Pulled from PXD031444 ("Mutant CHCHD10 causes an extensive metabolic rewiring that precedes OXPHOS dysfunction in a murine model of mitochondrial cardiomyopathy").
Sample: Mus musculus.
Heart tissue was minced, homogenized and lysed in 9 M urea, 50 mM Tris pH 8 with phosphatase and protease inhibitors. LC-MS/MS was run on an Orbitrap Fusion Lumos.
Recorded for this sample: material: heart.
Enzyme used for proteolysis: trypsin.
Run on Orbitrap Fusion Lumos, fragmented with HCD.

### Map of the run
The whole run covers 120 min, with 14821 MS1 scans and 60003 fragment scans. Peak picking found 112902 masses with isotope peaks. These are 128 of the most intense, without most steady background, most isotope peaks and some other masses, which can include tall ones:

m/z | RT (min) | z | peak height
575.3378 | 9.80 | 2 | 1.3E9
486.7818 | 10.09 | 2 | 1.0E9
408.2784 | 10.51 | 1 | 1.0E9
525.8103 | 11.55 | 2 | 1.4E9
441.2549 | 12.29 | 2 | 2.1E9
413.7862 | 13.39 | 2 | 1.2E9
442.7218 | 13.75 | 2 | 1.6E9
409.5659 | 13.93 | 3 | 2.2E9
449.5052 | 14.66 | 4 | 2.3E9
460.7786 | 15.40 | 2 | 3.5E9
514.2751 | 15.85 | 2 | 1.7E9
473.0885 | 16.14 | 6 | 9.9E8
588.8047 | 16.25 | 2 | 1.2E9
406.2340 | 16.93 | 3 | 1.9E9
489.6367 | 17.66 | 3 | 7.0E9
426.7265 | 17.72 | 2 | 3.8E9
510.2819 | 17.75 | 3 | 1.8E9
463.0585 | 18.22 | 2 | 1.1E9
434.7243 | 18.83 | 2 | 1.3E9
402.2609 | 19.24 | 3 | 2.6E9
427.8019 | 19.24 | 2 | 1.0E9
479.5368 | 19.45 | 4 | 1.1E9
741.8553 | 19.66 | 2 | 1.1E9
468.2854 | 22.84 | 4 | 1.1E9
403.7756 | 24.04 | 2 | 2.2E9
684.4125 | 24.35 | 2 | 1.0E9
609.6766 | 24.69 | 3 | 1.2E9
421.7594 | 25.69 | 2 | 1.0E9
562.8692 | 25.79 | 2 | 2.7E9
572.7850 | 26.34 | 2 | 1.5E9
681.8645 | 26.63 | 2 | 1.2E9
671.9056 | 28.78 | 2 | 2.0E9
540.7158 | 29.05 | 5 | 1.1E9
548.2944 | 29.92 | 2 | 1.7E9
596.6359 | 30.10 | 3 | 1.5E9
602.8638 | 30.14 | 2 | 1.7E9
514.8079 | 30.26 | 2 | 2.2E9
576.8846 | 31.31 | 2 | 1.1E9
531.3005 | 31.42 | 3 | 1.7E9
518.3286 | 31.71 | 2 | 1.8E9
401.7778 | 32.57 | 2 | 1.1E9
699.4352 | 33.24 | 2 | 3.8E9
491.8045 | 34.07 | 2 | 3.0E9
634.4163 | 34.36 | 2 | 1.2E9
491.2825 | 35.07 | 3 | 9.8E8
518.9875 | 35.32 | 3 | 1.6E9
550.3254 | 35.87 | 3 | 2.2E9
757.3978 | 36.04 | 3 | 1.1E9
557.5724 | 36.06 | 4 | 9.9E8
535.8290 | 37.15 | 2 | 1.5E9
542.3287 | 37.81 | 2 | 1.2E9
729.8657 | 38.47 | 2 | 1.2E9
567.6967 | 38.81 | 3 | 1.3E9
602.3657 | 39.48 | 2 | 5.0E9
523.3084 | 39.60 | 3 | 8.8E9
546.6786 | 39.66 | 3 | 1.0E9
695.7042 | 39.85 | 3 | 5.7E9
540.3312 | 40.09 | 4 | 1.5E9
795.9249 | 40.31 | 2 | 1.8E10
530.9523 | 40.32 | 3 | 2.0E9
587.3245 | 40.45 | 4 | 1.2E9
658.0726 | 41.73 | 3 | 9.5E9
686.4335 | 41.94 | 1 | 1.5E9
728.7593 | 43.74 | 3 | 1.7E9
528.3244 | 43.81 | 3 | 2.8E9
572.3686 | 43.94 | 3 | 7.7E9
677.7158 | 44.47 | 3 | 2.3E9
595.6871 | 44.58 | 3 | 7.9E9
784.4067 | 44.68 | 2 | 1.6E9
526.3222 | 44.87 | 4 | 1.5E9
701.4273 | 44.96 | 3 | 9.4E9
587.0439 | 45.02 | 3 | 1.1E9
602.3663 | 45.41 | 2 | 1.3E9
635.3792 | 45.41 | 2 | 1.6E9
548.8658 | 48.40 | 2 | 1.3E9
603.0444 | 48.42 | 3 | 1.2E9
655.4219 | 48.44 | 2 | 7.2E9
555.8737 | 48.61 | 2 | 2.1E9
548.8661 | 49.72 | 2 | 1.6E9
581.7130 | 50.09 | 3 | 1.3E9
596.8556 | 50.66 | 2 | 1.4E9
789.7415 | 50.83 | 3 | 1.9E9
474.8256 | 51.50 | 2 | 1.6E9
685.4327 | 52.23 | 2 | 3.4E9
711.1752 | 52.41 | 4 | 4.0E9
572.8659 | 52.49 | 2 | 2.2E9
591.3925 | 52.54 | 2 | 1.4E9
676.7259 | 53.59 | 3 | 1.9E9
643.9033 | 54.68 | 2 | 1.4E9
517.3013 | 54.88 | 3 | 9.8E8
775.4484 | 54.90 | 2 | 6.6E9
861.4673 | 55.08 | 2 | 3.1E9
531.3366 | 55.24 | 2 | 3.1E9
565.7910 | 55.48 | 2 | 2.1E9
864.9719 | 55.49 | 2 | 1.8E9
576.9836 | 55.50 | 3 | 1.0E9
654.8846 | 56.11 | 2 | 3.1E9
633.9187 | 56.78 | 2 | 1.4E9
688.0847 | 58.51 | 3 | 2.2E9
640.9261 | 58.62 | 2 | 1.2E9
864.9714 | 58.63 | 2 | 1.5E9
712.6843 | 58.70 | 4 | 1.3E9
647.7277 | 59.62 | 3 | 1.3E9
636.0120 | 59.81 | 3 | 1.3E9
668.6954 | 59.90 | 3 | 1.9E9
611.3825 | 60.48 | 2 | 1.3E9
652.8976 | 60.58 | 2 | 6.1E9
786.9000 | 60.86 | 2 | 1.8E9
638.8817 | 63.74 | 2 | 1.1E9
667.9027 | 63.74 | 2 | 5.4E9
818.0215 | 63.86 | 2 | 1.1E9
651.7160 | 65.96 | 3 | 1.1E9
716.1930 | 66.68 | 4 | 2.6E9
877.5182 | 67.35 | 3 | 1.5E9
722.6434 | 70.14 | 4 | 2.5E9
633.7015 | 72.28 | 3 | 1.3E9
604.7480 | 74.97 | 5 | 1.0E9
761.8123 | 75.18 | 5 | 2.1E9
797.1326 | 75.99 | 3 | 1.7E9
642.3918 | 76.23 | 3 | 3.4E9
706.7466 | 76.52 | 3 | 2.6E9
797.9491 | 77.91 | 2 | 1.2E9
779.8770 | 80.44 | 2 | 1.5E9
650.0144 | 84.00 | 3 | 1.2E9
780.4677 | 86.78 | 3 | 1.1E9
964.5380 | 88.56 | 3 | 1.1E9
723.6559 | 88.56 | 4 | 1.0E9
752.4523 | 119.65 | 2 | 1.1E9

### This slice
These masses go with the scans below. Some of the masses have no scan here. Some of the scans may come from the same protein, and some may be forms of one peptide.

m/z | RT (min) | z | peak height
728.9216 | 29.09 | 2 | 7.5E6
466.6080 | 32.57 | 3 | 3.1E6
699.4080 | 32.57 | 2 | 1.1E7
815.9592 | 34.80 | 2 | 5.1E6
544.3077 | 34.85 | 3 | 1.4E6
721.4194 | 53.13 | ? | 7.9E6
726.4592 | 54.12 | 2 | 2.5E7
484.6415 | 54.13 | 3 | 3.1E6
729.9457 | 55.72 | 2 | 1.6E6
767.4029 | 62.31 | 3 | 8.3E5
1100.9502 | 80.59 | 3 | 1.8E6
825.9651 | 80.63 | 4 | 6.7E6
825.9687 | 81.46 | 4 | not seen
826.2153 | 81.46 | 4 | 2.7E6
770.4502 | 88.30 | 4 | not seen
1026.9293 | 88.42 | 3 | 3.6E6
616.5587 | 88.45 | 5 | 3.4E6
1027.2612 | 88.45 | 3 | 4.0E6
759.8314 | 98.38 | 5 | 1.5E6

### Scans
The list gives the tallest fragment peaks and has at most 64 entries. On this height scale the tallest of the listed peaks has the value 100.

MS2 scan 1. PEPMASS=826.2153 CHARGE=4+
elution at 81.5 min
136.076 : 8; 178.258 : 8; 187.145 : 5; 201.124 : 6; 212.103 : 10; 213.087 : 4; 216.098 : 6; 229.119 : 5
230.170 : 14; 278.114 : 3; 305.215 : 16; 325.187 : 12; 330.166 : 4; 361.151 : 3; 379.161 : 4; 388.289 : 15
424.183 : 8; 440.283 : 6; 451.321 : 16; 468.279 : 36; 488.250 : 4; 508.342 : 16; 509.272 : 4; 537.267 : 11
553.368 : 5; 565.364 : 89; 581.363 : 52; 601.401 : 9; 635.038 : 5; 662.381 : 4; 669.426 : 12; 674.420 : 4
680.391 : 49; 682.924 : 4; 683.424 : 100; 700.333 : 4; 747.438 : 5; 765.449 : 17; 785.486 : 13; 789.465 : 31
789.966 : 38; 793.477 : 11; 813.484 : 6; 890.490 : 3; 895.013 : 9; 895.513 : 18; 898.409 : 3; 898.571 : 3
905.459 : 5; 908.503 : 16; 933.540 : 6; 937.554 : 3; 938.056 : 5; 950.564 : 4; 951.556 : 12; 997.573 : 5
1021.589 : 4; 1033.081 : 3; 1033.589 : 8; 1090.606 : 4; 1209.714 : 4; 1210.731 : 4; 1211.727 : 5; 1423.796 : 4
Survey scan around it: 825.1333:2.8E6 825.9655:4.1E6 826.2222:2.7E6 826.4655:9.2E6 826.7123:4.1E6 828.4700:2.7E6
Rank 1: (tmtpro)-YLPSPAK(tmtpro)PDPNLYNTLDLN(deam)GGK(tmtpro) via the M+1 peak
ID confidence: 0.90
Assigned peaks:
| m/z | ion |
|---|---|
| 136.076 | imm Y |
| 201.124 | internal-LD-CO |
| 212.103 | internal-PN |
| 213.087 | internal-PD |
| 216.098 | internal-NT |
| 229.119 | internal-LD |
| 278.114 | internal-YN |
| 305.215 | tag ion |
| 325.187 | internal-PNL |
| 330.166 | internal-TLD |
| 361.151 | internal-YNT-H2O |
| 379.161 | internal-YNT |
| 424.183 | internal-PDPN |
| 440.283 | a1 |
| 451.321 | y1 |
| 468.279 | b1 |
| 488.250 | internal-PNLY |
| 508.342 | y2 |
| 537.267 | internal-PDPNL |
| 553.368 | a2 |
| 565.364 | y3 |
| 581.363 | b2 |
| 601.401 | internal-PAK(tmtpro) |
| 662.381 | y4-H2O |
| 674.420 | b7-H2O++ |
| 680.391 | y4 |
| 683.424 | b7++ |
| 700.333 | internal-PDPNLY |
| 747.438 | b4-H2O |
| 765.449 | b4 |
| 785.486 | internal-PSPAK(tmtpro) |
| 789.465 | b9++ |
| 789.966 | b9++ 13C |
| 793.477 | y5 |
| 813.484 | internal-PAK(tmtpro)PD |
| 890.490 | y6-H2O |
| 895.013 | b11++ |
| 895.513 | b11++ 13C |
| 908.503 | y6 |
| 933.540 | b6 |
| 951.556 | b12++ |
| 1021.589 | y7 |
| 1033.081 | b13++ |
| 1033.589 | b13++ 13C |

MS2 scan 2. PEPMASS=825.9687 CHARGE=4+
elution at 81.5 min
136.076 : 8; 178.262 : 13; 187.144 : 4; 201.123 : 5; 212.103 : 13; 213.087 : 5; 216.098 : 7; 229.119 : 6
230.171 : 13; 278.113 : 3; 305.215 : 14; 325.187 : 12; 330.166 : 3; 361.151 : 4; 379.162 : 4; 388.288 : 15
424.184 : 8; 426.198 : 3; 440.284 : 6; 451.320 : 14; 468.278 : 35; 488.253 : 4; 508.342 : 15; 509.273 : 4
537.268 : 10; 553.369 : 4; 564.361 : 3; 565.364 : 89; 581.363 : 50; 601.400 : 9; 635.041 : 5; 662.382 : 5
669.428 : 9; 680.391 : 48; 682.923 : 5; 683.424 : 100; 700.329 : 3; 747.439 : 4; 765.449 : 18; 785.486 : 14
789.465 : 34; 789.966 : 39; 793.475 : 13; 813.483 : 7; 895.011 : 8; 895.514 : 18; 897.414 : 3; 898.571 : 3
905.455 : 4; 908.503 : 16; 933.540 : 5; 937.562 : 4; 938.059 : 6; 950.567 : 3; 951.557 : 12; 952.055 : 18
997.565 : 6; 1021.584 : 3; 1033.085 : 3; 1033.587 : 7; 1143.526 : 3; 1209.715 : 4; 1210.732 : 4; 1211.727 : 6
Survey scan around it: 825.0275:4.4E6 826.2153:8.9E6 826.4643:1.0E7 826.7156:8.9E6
Rank 1: (tmtpro)-YLPSPAK(tmtpro)PDPNLYNTLDLN(deam)GGK(tmtpro)
ID confidence: 0.99
Assigned peaks:
| m/z | ion |
|---|---|
| 136.076 | imm Y |
| 201.123 | internal-LD-CO |
| 212.103 | internal-PN |
| 213.087 | internal-PD |
| 216.098 | internal-NT |
| 229.119 | internal-LD |
| 278.113 | internal-YN |
| 305.215 | tag ion |
| 325.187 | internal-PNL |
| 330.166 | internal-TLD |
| 361.151 | internal-YNT-H2O |
| 379.162 | internal-YNT |
| 424.184 | internal-PDPN |
| 440.284 | a1 |
| 451.320 | y1 |
| 468.278 | b1 |
| 488.253 | internal-PNLY |
| 508.342 | y2 |
| 537.268 | internal-PDPNL |
| 553.369 | a2 |
| 565.364 | y3 |
| 581.363 | b2 |
| 601.400 | internal-PAK(tmtpro) |
| 662.382 | y4-H2O |
| 680.391 | y4 |
| 683.424 | b7++ |
| 700.329 | internal-PDPNLY |
| 747.439 | b4-H2O |
| 765.449 | b4 |
| 785.486 | internal-PSPAK(tmtpro) |
| 789.465 | b9++ |
| 789.966 | b9++ 13C |
| 793.475 | y5 |
| 813.483 | internal-PAK(tmtpro)PD |
| 895.011 | b11++ |
| 908.503 | y6 |
| 933.540 | b6 |
| 951.557 | b12++ |
| 952.055 | b12++ 13C |
| 1021.584 | y7 |
| 1033.085 | b13++ |
| 1033.587 | b13++ 13C |

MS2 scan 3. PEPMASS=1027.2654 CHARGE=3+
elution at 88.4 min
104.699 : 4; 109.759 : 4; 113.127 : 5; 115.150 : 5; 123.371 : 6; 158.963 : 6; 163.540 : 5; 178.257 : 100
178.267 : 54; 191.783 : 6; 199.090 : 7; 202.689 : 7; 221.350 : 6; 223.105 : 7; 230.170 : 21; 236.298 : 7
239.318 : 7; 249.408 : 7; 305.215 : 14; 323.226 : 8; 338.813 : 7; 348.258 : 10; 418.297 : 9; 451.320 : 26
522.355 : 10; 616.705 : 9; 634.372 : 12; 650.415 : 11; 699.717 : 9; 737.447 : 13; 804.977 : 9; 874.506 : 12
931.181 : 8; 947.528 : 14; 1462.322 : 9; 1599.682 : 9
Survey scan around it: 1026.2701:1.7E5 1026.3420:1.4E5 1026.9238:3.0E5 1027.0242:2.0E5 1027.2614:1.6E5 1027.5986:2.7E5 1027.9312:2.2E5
Rank 1: (tmtpro)-LSEIAELK(tmtpro)DQLVAGEHSQAK(tmtpro) via the M+1 peak
ID confidence: 0.90
Assigned peaks:
| m/z | ion |
|---|---|
| 305.215 | tag ion |
| 418.297 | b1 |
| 451.320 | y1 |
| 522.355 | y2 |
| 634.372 | b3 |
| 650.415 | y3 |
| 737.447 | y4 |
| 874.506 | y5 |
| 947.528 | b6 |

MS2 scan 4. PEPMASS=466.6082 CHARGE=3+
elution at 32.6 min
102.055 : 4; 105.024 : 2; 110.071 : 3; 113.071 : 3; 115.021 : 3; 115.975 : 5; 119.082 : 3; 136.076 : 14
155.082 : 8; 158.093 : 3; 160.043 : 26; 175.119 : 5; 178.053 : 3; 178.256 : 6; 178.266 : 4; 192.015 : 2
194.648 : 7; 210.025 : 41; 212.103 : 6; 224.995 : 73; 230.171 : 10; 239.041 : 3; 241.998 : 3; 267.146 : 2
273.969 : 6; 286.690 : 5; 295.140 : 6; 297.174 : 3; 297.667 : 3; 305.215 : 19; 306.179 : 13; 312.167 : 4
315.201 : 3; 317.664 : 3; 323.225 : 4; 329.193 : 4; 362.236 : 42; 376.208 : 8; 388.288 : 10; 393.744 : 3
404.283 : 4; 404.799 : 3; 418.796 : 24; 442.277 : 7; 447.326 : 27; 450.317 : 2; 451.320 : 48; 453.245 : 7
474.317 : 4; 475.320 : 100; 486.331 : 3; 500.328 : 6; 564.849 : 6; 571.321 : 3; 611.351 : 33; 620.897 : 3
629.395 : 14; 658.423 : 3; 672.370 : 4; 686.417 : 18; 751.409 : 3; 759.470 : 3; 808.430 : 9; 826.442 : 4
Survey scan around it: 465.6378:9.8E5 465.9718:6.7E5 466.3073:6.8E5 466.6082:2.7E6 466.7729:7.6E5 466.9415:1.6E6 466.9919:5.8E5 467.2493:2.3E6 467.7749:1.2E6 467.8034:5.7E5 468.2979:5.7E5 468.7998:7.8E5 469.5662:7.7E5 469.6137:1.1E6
Rank 1: (tmtpro)-GLPGGTC(cam)K(tmtpro)
ID confidence: 0.99
Assigned peaks:
| m/z | ion |
|---|---|
| 155.082 | internal-PG |
| 212.103 | internal-PGG |
| 297.667 | y2-NH3++ |
| 305.215 | tag ion |
| 306.179 | y2++ |
| 362.236 | b1 |
| 376.208 | y4-H2O++ |
| 447.326 | a2 |
| 451.320 | y1 |
| 453.245 | y6-H2O++ |
| 475.320 | b2 |
| 611.351 | y2 |
| 629.395 | b4 |
| 658.423 | a5 |
| 686.417 | b5 |
| 751.409 | y4-H2O |
| 808.430 | y5-H2O |
| 826.442 | y5 |

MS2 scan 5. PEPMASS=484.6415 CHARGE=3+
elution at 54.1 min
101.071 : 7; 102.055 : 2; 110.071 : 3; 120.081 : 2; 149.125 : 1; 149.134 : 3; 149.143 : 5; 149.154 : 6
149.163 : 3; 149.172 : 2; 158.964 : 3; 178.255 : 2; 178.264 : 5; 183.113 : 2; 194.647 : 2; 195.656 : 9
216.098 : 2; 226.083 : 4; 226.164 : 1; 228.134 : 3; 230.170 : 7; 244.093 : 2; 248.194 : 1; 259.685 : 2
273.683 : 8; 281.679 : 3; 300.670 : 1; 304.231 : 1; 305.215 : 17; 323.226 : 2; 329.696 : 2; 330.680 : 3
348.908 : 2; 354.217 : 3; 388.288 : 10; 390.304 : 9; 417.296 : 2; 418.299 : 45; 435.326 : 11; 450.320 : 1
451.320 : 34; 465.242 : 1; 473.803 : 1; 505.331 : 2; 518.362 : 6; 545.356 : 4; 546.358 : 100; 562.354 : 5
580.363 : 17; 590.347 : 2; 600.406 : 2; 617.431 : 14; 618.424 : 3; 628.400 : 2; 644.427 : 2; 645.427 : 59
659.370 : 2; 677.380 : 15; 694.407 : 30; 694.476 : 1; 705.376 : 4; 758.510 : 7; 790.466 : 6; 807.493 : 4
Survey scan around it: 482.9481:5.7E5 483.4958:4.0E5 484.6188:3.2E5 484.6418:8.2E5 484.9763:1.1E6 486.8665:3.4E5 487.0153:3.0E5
Rank 1: (tmtpro)-IQVLNEK(tmtpro)
ID confidence: 0.99
Assigned peaks:
| m/z | ion |
|---|---|
| 101.071 | imm Q |
| 102.055 | imm E |
| 216.098 | internal-NE-CO |
| 226.083 | internal-NE-H2O |
| 226.164 | y1++ |
| 228.134 | internal-QV |
| 244.093 | internal-NE |
| 281.679 | y2-H2O++ |
| 305.215 | tag ion |
| 390.304 | a1 |
| 418.299 | b1 |
| 451.320 | y1 |
| 518.362 | a2 |
| 546.358 | b2 |
| 562.354 | y2-H2O |
| 580.363 | y2 |
| 617.431 | a3 |
| 628.400 | b3-NH3 |
| 645.427 | b3 |
| 677.380 | y3-NH3 |
| 694.407 | y3 |
| 758.510 | b4 |
| 790.466 | y4-NH3 |
| 807.493 | y4 |

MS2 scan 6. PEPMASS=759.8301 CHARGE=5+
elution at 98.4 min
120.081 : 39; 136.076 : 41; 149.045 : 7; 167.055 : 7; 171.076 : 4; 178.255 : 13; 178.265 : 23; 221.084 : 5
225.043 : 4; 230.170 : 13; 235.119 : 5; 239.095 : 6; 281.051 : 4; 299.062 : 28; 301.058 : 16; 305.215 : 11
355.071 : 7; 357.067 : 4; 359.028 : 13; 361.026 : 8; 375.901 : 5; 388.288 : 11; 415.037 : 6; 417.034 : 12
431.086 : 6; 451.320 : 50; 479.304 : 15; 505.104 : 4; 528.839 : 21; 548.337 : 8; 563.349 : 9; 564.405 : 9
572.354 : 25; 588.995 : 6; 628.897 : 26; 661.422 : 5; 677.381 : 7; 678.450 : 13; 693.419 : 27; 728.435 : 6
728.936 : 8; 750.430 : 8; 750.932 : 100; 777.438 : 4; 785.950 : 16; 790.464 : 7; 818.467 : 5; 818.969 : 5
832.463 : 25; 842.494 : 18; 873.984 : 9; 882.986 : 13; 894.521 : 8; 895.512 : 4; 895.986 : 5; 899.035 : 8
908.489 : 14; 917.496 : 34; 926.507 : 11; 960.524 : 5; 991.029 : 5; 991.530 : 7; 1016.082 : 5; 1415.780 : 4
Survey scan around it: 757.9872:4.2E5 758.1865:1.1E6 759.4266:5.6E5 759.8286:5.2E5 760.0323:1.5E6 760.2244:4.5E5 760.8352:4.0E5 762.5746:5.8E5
Rank 1: (tmtpro)-K(tmtpro)GYVSLEDYTSFLIDK(tmtpro)ESENIK(tmtpro)
ID confidence: 0.99
Assigned peaks:
| m/z | ion |
|---|---|
| 120.081 | imm F |
| 136.076 | imm Y |
| 305.215 | tag ion |
| 451.320 | y1 |
| 479.304 | b3++ |
| 528.839 | b4++ |
| 548.337 | internal-DK(tmtpro) |
| 563.349 | b5-H2O++ |
| 564.405 | y2 |
| 572.354 | b5++ |
| 628.897 | b6++ |
| 661.422 | y3-NH3 |
| 677.381 | internal-DK(tmtpro)E |
| 678.450 | y3 |
| 693.419 | b7++ |
| 728.435 | y7++ |
| 728.936 | y7++ 13C |
| 750.932 | b8++ |
| 777.438 | y8-NH3++ |
| 785.950 | y8++ |
| 790.464 | y4-NH3 |
| 832.463 | b9++ |
| 842.494 | y9++ |
| 873.984 | b10-H2O++ |
| 882.986 | b10++ |
| 894.521 | y5 |
| 899.035 | y10++ |
| 917.496 | b11-H2O++ |
| 926.507 | b11++ |
| 991.029 | b12-H2O++ |
| 991.530 | b12-NH3++ |
| 1016.082 | y12++ |

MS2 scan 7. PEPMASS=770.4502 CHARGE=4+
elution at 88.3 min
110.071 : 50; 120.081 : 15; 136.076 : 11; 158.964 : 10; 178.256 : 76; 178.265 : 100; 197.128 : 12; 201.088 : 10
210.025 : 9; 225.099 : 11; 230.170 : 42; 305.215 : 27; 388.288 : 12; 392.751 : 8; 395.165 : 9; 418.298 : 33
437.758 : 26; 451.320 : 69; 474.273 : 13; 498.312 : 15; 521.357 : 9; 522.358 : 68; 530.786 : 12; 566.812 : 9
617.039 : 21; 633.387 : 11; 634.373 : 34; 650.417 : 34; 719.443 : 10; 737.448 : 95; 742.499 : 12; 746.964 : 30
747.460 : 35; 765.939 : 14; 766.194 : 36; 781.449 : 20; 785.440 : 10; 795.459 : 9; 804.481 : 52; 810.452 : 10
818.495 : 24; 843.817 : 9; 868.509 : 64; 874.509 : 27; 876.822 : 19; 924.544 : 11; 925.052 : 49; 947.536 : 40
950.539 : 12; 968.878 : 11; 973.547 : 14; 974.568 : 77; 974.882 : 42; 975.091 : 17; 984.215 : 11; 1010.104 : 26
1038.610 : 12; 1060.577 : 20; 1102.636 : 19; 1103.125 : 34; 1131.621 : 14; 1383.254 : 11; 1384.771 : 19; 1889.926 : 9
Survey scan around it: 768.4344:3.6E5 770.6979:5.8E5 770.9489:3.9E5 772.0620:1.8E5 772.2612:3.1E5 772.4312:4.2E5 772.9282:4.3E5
Rank 1: (tmtpro)-LSEIAELK(tmtpro)DQLVAGEHSQAK(tmtpro)
ID confidence: 0.99
Assigned peaks:
| m/z | ion |
|---|---|
| 110.071 | imm H |
| 201.088 | internal-AE |
| 225.099 | internal-HS |
| 305.215 | tag ion |
| 395.165 | internal-AGEH |
| 418.298 | b1 |
| 437.758 | y5++ |
| 451.320 | y1 |
| 522.358 | y2 |
| 530.786 | y7++ |
| 633.387 | y3-NH3 |
| 634.373 | b3 |
| 650.417 | y3 |
| 719.443 | y4-H2O |
| 737.448 | y4 |
| 746.964 | b8++ |
| 747.460 | b4 |
| 765.939 | p-H2O++++ |
| 766.194 | p-NH3++++ |
| 781.449 | b16+++ |
| 804.481 | b9++ |
| 810.452 | b17+++ |
| 818.495 | b5 |
| 868.509 | b10++ |
| 874.509 | y5 |
| 876.822 | b19+++ |
| 925.052 | b11++ |
| 947.536 | b6 |
| 1010.104 | b13++ |
| 1038.610 | b14++ |
| 1060.577 | y7 |
| 1103.125 | b15++ |
| 1131.621 | y8 |

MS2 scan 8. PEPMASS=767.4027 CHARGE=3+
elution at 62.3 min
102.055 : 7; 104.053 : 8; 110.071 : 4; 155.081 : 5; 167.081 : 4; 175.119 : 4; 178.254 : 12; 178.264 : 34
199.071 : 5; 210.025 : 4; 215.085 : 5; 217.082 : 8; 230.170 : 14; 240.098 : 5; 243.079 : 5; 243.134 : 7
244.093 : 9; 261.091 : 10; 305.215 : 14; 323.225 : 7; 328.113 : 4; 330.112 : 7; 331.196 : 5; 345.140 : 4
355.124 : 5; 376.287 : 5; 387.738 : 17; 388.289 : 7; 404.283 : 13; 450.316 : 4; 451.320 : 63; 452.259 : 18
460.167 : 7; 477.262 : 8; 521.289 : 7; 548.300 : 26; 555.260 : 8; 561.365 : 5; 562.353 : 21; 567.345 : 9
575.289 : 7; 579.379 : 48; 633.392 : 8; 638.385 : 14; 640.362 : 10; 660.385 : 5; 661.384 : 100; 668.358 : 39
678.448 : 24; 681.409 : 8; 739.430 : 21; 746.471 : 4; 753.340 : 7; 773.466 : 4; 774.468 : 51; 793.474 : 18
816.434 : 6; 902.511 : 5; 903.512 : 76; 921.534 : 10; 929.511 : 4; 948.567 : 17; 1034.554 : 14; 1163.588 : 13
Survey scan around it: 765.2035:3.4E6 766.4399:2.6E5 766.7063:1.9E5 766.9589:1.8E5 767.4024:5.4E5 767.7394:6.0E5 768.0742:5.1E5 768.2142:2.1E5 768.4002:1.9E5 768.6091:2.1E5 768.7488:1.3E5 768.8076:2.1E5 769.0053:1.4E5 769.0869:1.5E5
Rank 1: (tmtpro)-GDALIEMESEQDVQK(tmtpro)
ID confidence: 0.99
Assigned peaks:
| m/z | ion |
|---|---|
| 102.055 | imm E |
| 104.053 | imm M |
| 199.071 | internal-ES-H2O |
| 217.082 | internal-ES |
| 243.079 | internal-EM-H2O |
| 243.134 | internal-IE |
| 244.093 | internal-QD |
| 261.091 | internal-EM |
| 305.215 | tag ion |
| 345.140 | internal-SEQ |
| 451.320 | y1 |
| 460.167 | internal-SEQD |
| 477.262 | b2 |
| 548.300 | b3 |
| 561.365 | y2-H2O |
| 562.353 | y2-NH3 |
| 579.379 | y2 |
| 633.392 | a4 |
| 661.384 | b4 |
| 678.448 | y3 |
| 746.471 | a5 |
| 774.468 | b5 |
| 793.474 | y4 |
| 903.512 | b6 |
| 921.534 | y5 |
| 1034.554 | b7 |
| 1163.588 | b8 |
Further peaks fit a co-eluting peptide: (tmtpro)-M(ox)EGDLNEMEIQLSQANR (3+), giving y1 175.119, y5 575.289, b4 753.340, y7 816.434, y8 929.511

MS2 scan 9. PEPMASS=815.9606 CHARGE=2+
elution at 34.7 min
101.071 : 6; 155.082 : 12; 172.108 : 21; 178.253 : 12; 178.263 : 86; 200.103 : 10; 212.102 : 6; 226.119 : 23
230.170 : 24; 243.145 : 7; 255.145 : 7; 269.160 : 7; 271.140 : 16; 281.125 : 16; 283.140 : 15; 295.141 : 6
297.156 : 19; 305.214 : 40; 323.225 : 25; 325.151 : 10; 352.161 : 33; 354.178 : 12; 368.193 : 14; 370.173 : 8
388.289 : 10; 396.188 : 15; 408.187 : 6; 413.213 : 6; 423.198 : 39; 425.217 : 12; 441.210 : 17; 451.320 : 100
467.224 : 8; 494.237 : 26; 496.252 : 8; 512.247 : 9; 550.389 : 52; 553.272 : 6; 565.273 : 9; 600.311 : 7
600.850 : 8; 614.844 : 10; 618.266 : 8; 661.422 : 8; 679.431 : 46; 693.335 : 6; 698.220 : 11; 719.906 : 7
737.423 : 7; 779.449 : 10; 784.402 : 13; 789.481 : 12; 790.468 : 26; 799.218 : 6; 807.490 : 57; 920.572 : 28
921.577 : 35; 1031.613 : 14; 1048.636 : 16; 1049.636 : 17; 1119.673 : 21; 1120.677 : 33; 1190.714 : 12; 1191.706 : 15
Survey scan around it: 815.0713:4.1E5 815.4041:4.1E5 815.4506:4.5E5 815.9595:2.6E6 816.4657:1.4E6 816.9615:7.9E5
Rank 1: ASGPGAAAQIQEVK(tmtpro)
ID confidence: 0.99
Assigned peaks:
| m/z | ion |
|---|---|
| 101.071 | imm Q |
| 155.082 | internal-GP |
| 172.108 | internal-AQ-CO |
| 200.103 | internal-AQ |
| 212.102 | internal-GPG |
| 226.119 | internal-PGA |
| 271.140 | internal-AAQ |
| 283.140 | internal-GPGA |
| 295.141 | b4-H2O |
| 297.156 | internal-PGAA |
| 305.214 | tag ion |
| 352.161 | b5-H2O |
| 368.193 | internal-PGAAA |
| 370.173 | b5 |
| 413.213 | a6 |
| 423.198 | b6-H2O |
| 441.210 | b6 |
| 451.320 | y1 |
| 494.237 | b7-H2O |
| 496.252 | internal-PGAAAQ |
| 512.247 | b7 |
| 550.389 | y2 |
| 565.273 | b8-H2O |
| 661.422 | y3-H2O |
| 679.431 | y3 |
| 693.335 | b9-H2O |
| 789.481 | y4-H2O |
| 790.468 | y4-NH3 |
| 807.490 | y4 |
| 920.572 | y5 |
| 1031.613 | y6-NH3 |
| 1048.636 | y6 |
| 1049.636 | y6 13C |
| 1119.673 | y7 |
| 1190.714 | y8 |

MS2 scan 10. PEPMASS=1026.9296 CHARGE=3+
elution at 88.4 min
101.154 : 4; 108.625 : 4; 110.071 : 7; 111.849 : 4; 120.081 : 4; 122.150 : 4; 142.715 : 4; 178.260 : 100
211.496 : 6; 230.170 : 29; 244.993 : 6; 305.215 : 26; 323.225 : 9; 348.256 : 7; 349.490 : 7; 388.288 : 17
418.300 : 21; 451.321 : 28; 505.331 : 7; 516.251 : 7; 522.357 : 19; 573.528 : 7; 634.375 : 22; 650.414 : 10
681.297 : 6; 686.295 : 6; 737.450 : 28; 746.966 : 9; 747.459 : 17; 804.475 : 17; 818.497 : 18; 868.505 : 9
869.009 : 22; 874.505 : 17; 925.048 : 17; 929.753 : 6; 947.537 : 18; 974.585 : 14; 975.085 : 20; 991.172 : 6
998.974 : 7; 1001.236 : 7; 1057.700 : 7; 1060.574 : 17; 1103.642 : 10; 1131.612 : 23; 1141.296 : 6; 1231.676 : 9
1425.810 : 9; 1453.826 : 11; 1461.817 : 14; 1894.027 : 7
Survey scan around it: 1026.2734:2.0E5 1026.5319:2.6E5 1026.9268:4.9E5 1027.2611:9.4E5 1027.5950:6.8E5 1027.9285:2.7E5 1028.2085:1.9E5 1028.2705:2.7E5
The same neutral mass as scan 7, in a different charge state and at about the same time. The peaks in common include scan 7's b11++, y1, y2, y3, y4, y5, y7 and y8.
Rank 1: (tmtpro)-LSEIAELK(tmtpro)DQLVAGEHSQAK(tmtpro)
ID confidence: 0.99
Assigned peaks:
| m/z | ion |
|---|---|
| 110.071 | imm H |
| 305.215 | tag ion |
| 418.300 | b1 |
| 451.321 | y1 |
| 505.331 | b2 |
| 522.357 | y2 |
| 634.375 | b3 |
| 650.414 | y3 |
| 737.450 | y4 |
| 746.966 | b8++ |
| 747.459 | b4 |
| 804.475 | b9++ |
| 818.497 | b5 |
| 868.505 | b10++ |
| 874.505 | y5 |
| 925.048 | b11++ |
| 947.537 | b6 |
| 974.585 | b12++ |
| 975.085 | b12++ 13C |
| 1060.574 | y7 |
| 1131.612 | y8 |

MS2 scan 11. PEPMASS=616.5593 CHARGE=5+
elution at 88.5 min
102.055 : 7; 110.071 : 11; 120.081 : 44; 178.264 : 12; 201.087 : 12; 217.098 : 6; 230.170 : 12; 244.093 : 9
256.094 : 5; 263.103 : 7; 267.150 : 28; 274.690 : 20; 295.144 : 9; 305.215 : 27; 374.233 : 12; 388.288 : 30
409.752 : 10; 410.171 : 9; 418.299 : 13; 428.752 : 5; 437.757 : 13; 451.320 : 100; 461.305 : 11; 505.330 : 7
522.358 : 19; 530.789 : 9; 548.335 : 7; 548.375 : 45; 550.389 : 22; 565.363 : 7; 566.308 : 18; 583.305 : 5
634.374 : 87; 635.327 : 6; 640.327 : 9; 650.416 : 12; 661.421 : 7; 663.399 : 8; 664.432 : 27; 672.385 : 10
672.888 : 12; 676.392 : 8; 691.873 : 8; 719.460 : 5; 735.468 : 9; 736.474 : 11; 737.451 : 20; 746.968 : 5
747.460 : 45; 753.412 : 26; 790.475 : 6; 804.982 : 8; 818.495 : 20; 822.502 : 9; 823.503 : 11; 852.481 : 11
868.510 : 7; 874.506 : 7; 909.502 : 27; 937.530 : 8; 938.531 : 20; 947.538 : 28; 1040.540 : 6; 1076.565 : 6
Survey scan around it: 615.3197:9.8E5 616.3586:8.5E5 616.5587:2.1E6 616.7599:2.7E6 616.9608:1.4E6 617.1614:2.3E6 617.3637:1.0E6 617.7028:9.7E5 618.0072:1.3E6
Same neutral mass as scan 10, at another charge and at about the same time. The peaks in common include that scan's b6, b8++, b10++, y1, y2, y3, y4 and y5.
Rank 1: (tmtpro)-LSEIAELK(tmtpro)DQLVAGEHSQAK(tmtpro)
ID confidence: 0.99
Assigned peaks:
| m/z | ion |
|---|---|
| 102.055 | imm E |
| 110.071 | imm H |
| 201.087 | internal-AE |
| 244.093 | internal-DQ |
| 305.215 | tag ion |
| 418.299 | b1 |
| 428.752 | y5-H2O++ |
| 437.757 | y5++ |
| 451.320 | y1 |
| 505.330 | b2 |
| 522.358 | y2 |
| 530.789 | y7++ |
| 548.335 | internal-K(tmtpro)D |
| 566.308 | y8++ |
| 634.374 | b3 |
| 650.416 | y3 |
| 661.421 | internal-LK(tmtpro)D |
| 672.385 | y10++ |
| 672.888 | y10++ 13C |
| 676.392 | internal-K(tmtpro)DQ |
| 719.460 | a4 |
| 737.451 | y4 |
| 746.968 | b8++ |
| 747.460 | b4 |
| 818.495 | b5 |
| 868.510 | b10++ |
| 874.506 | y5 |
| 947.538 | b6 |
Further peaks fit a co-eluting peptide: (tmtpro)-YDGLVGMFDPK(tmtpro) (3+), giving y2 548.375, b2 583.305, b3 640.327, y3 663.399, b4 753.412, b5 852.481, b6 909.502, b7 1040.540

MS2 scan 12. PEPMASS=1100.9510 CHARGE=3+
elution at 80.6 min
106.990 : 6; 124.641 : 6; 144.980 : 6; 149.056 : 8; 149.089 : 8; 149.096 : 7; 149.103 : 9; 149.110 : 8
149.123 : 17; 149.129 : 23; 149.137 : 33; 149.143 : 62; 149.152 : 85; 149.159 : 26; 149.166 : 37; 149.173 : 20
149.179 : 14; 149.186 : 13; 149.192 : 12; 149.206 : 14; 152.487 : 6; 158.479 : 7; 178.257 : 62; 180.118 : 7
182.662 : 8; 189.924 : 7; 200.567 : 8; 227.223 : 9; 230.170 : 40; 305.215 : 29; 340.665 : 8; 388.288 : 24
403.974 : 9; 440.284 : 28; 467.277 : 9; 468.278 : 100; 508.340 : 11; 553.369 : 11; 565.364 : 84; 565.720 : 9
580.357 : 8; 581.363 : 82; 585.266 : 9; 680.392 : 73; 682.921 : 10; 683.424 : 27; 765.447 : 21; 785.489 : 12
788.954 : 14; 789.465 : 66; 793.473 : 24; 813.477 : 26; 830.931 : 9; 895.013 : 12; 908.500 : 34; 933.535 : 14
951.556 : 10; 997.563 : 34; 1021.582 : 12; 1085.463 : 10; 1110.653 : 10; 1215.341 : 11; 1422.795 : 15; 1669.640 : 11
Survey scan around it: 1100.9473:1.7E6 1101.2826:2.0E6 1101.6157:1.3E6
The same neutral mass as scan 2, in a different charge state. Shared peaks include scan 2's b11++, b12++, y2, y3, y4, y5, y6 and y7.
Rank 1: (tmtpro)-YLPSPAK(tmtpro)PDPNLYNTLDLN(deam)GGK(tmtpro)
ID confidence: 0.99
Assigned peaks:
| m/z | ion |
|---|---|
| 305.215 | tag ion |
| 440.284 | a1 |
| 468.278 | b1 |
| 508.340 | y2 |
| 553.369 | a2 |
| 565.364 | y3 |
| 581.363 | b2 |
| 680.392 | y4 |
| 683.424 | b7++ |
| 765.447 | b4 |
| 785.489 | internal-PSPAK(tmtpro) |
| 789.465 | b9++ |
| 793.473 | y5 |
| 813.477 | internal-PAK(tmtpro)PD |
| 895.013 | b11++ |
| 908.500 | y6 |
| 933.535 | b6 |
| 951.556 | b12++ |
| 1021.582 | y7 |

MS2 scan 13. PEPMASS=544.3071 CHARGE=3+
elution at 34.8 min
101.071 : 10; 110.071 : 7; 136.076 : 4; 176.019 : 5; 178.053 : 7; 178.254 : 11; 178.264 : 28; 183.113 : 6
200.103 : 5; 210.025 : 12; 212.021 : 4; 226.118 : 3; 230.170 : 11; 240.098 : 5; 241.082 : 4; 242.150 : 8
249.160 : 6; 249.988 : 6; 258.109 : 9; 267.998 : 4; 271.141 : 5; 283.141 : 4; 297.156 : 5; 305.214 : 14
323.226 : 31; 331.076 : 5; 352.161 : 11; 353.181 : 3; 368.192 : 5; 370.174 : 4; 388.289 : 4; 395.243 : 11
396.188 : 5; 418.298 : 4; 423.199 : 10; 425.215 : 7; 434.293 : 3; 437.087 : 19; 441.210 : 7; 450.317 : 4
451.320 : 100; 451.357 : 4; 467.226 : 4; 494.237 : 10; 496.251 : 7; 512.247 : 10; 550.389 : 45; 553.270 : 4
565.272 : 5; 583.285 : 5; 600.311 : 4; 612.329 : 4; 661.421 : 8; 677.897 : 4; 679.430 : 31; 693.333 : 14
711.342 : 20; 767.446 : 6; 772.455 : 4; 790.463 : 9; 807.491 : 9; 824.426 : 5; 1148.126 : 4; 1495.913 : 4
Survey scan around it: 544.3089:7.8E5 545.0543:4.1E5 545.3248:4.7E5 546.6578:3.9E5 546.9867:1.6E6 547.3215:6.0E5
The same neutral mass as scan 9, at another charge and at about the same time. Recurring here: that scan's b5, b6, b7, y1, y2, y3 and y4.
Rank 1: ASGPGAAAQIQEVK(tmtpro)
ID confidence: 0.99
Assigned peaks:
| m/z | ion |
|---|---|
| 101.071 | imm Q |
| 200.103 | internal-AQ |
| 226.118 | internal-PGA |
| 240.098 | internal-QE-H2O |
| 242.150 | internal-QI |
| 258.109 | internal-QE |
| 271.141 | internal-AAQ |
| 283.141 | internal-GPGA |
| 297.156 | internal-PGAA |
| 305.214 | tag ion |
| 352.161 | b5-H2O |
| 368.192 | internal-PGAAA |
| 370.174 | b5 |
| 395.243 | y4-H2O++ |
| 423.199 | b6-H2O |
| 434.293 | y1-NH3 |
| 441.210 | b6 |
| 451.320 | y1 |
| 494.237 | b7-H2O |
| 496.251 | internal-PGAAAQ |
| 512.247 | b7 |
| 550.389 | y2 |
| 565.272 | b8-H2O |
| 583.285 | b8 |
| 661.421 | y3-H2O |
| 679.430 | y3 |
| 693.333 | b9-H2O |
| 711.342 | b9 |
| 790.463 | y4-NH3 |
| 807.491 | y4 |
| 824.426 | b10 |

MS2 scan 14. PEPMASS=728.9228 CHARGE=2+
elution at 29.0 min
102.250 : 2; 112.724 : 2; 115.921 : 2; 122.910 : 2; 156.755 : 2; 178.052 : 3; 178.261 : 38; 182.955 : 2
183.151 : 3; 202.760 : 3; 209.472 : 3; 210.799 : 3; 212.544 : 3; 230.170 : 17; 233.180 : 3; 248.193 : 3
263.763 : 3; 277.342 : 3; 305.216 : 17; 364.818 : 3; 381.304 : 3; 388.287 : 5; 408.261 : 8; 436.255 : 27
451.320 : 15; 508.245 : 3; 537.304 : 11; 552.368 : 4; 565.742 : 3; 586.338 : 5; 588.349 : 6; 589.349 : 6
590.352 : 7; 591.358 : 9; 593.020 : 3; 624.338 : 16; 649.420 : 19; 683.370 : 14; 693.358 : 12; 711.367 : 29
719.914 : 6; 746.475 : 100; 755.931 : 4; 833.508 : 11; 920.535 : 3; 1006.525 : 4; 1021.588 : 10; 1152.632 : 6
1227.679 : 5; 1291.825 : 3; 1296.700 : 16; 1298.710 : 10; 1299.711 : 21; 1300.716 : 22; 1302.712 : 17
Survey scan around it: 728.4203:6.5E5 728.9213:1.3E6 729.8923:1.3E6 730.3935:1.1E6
Rank 1: (tmtpro)-MTSSPPTK(tmtpro)
ID confidence: 0.99
Assigned peaks:
| m/z | ion |
|---|---|
| 305.216 | tag ion |
| 408.261 | a1 |
| 436.255 | b1 |
| 451.320 | y1 |
| 537.304 | b2 |
| 552.368 | y2 |
| 624.338 | b3 |
| 649.420 | y3 |
| 683.370 | a4 |
| 693.358 | b4-H2O |
| 711.367 | b4 |
| 719.914 | p-H2O++ |
| 746.475 | y4 |
| 833.508 | y5 |
| 920.535 | y6 |
| 1006.525 | b7 |
| 1021.588 | y7 |

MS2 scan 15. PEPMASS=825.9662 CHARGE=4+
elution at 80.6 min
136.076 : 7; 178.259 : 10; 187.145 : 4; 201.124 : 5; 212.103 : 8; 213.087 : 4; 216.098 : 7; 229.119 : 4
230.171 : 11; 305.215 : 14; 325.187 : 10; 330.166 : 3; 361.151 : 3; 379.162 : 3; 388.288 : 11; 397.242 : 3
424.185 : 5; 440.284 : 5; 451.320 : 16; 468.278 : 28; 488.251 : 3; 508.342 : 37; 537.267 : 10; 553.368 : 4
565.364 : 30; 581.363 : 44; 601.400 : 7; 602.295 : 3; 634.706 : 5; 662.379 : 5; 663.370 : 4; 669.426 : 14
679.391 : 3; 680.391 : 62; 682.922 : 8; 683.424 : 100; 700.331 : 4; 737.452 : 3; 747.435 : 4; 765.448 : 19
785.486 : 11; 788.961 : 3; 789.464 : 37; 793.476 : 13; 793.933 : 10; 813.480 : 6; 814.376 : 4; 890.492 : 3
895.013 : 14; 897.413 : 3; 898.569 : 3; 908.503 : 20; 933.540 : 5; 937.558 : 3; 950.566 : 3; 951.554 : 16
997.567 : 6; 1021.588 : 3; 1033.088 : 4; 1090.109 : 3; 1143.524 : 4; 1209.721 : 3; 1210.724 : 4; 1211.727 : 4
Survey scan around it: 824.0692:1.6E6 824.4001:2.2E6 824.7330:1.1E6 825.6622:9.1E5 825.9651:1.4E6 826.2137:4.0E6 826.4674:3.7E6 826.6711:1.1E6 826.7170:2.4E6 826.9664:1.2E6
The same neutral mass as scan 12, at another charge and at about the same time. Recurring here: scan 12's b11++, b12++, y2, y3, y4, y5, y6 and y7.
Rank 1: (tmtpro)-YLPSPAK(tmtpro)PDPNLYNTLDLN(deam)GGK(tmtpro)
ID confidence: 0.99
Assigned peaks:
| m/z | ion |
|---|---|
| 136.076 | imm Y |
| 201.124 | internal-LD-CO |
| 212.103 | internal-PN |
| 213.087 | internal-PD |
| 216.098 | internal-NT |
| 229.119 | internal-LD |
| 305.215 | tag ion |
| 325.187 | internal-PNL |
| 330.166 | internal-TLD |
| 361.151 | internal-YNT-H2O |
| 379.162 | internal-YNT |
| 397.242 | y5++ |
| 424.185 | internal-PDPN |
| 440.284 | a1 |
| 451.320 | y1 |
| 468.278 | b1 |
| 488.251 | internal-PNLY |
| 508.342 | y2 |
| 537.267 | internal-PDPNL |
| 553.368 | a2 |
| 565.364 | y3 |
| 581.363 | b2 |
| 601.400 | internal-PAK(tmtpro) |
| 602.295 | internal-PNLYN |
| 662.379 | y4-H2O |
| 663.370 | y4-NH3 |
| 680.391 | y4 |
| 683.424 | b7++ |
| 700.331 | internal-PDPNLY |
| 737.452 | a4 |
| 747.435 | b4-H2O |
| 765.448 | b4 |
| 785.486 | internal-PSPAK(tmtpro) |
| 789.464 | b9++ |
| 793.476 | y5 |
| 813.480 | internal-PAK(tmtpro)PD |
| 890.492 | y6-H2O |
| 895.013 | b11++ |
| 908.503 | y6 |
| 933.540 | b6 |
| 951.554 | b12++ |
| 1021.588 | y7 |
| 1033.088 | b13++ |
| 1090.109 | b14++ |

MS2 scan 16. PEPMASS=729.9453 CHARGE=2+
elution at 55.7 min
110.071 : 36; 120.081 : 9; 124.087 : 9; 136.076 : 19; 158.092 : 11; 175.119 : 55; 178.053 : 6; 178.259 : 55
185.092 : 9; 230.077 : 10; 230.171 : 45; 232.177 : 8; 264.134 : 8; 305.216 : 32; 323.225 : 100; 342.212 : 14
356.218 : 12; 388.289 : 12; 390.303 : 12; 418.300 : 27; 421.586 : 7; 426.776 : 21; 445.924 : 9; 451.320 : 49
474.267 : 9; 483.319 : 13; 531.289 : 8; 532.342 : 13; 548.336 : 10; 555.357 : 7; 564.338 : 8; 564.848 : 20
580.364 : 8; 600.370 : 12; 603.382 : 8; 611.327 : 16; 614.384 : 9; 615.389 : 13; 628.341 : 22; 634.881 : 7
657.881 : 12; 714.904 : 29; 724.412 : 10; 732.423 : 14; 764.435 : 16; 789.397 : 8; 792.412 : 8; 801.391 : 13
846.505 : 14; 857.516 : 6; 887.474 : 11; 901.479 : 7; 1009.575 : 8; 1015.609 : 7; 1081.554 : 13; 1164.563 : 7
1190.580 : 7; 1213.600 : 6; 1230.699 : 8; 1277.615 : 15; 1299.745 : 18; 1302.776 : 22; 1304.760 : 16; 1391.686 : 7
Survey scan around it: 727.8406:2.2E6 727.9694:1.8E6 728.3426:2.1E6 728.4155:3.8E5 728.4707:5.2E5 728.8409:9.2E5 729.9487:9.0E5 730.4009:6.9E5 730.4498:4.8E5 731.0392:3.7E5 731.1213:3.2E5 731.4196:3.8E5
Rank 1: (tmtpro)-LNAELYK(tmtpro)
ID confidence: 0.75
Assigned peaks:
| m/z | ion |
|---|---|
| 136.076 | imm Y |
| 305.216 | tag ion |
| 390.303 | a1 |
| 418.300 | b1 |
| 451.320 | y1 |
| 532.342 | b2 |
| 603.382 | b3 |
| 614.384 | y2 |
| 732.423 | b4 |

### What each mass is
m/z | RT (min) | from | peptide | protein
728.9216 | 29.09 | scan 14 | (tmtpro)-MTSSPPTK(tmtpro) | Grsf1
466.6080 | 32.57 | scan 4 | (tmtpro)-GLPGGTC(cam)K(tmtpro) | Chchd6
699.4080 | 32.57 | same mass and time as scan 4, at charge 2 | (tmtpro)-GLPGGTC(cam)K(tmtpro) | Chchd6
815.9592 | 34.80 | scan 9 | ASGPGAAAQIQEVK(tmtpro) | Slc4a1
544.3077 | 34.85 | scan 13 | ASGPGAAAQIQEVK(tmtpro) | Slc4a1
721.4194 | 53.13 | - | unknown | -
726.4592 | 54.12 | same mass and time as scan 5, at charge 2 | (tmtpro)-IQVLNEK(tmtpro) | Spta1
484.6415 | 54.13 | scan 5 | (tmtpro)-IQVLNEK(tmtpro) | Spta1
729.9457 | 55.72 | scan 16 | (tmtpro)-LNAELYK(tmtpro) (uncertain) | Chchd6, if the peptide is right
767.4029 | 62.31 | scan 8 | (tmtpro)-GDALIEMESEQDVQK(tmtpro) | Grsf1
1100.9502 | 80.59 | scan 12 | (tmtpro)-YLPSPAK(tmtpro)PDPNLYNTLDLN(deam)GGK(tmtpro) | Slc4a1
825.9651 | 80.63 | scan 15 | (tmtpro)-YLPSPAK(tmtpro)PDPNLYNTLDLN(deam)GGK(tmtpro) | Slc4a1
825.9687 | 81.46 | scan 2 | (tmtpro)-YLPSPAK(tmtpro)PDPNLYNTLDLN(deam)GGK(tmtpro) | Slc4a1
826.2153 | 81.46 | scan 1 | (tmtpro)-YLPSPAK(tmtpro)PDPNLYNTLDLN(deam)GGK(tmtpro) via the M+1 peak | Slc4a1
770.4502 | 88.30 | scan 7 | (tmtpro)-LSEIAELK(tmtpro)DQLVAGEHSQAK(tmtpro) | Spta1
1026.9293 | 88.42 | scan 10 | (tmtpro)-LSEIAELK(tmtpro)DQLVAGEHSQAK(tmtpro) | Spta1
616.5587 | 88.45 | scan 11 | (tmtpro)-LSEIAELK(tmtpro)DQLVAGEHSQAK(tmtpro) | Spta1
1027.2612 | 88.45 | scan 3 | (tmtpro)-LSEIAELK(tmtpro)DQLVAGEHSQAK(tmtpro) via the M+1 peak | Spta1
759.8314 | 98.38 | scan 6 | (tmtpro)-K(tmtpro)GYVSLEDYTSFLIDK(tmtpro)ESENIK(tmtpro) | Spta1

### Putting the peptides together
- Scans 1, 2, 9, 12, 13 and 15: 2 peptides of Band 3 anion transport protein (Slc4a1, P04919). These scans cover residues 360-381 and 762-775 of its 929 residues.
- Scans 3, 5, 6, 7, 10 and 11: 3 peptides of Spectrin alpha chain, erythrocytic 1 (Spta1, P08032). These scans cover residues 1899-1905, 1981-2000 and 2327-2348 of its 2415 residues.
- Scans 8 and 14: 2 peptides of G-rich sequence factor 1 (Grsf1, Q8C5Q4). These scans cover residues 193-207 and 340-347 of its 479 residues.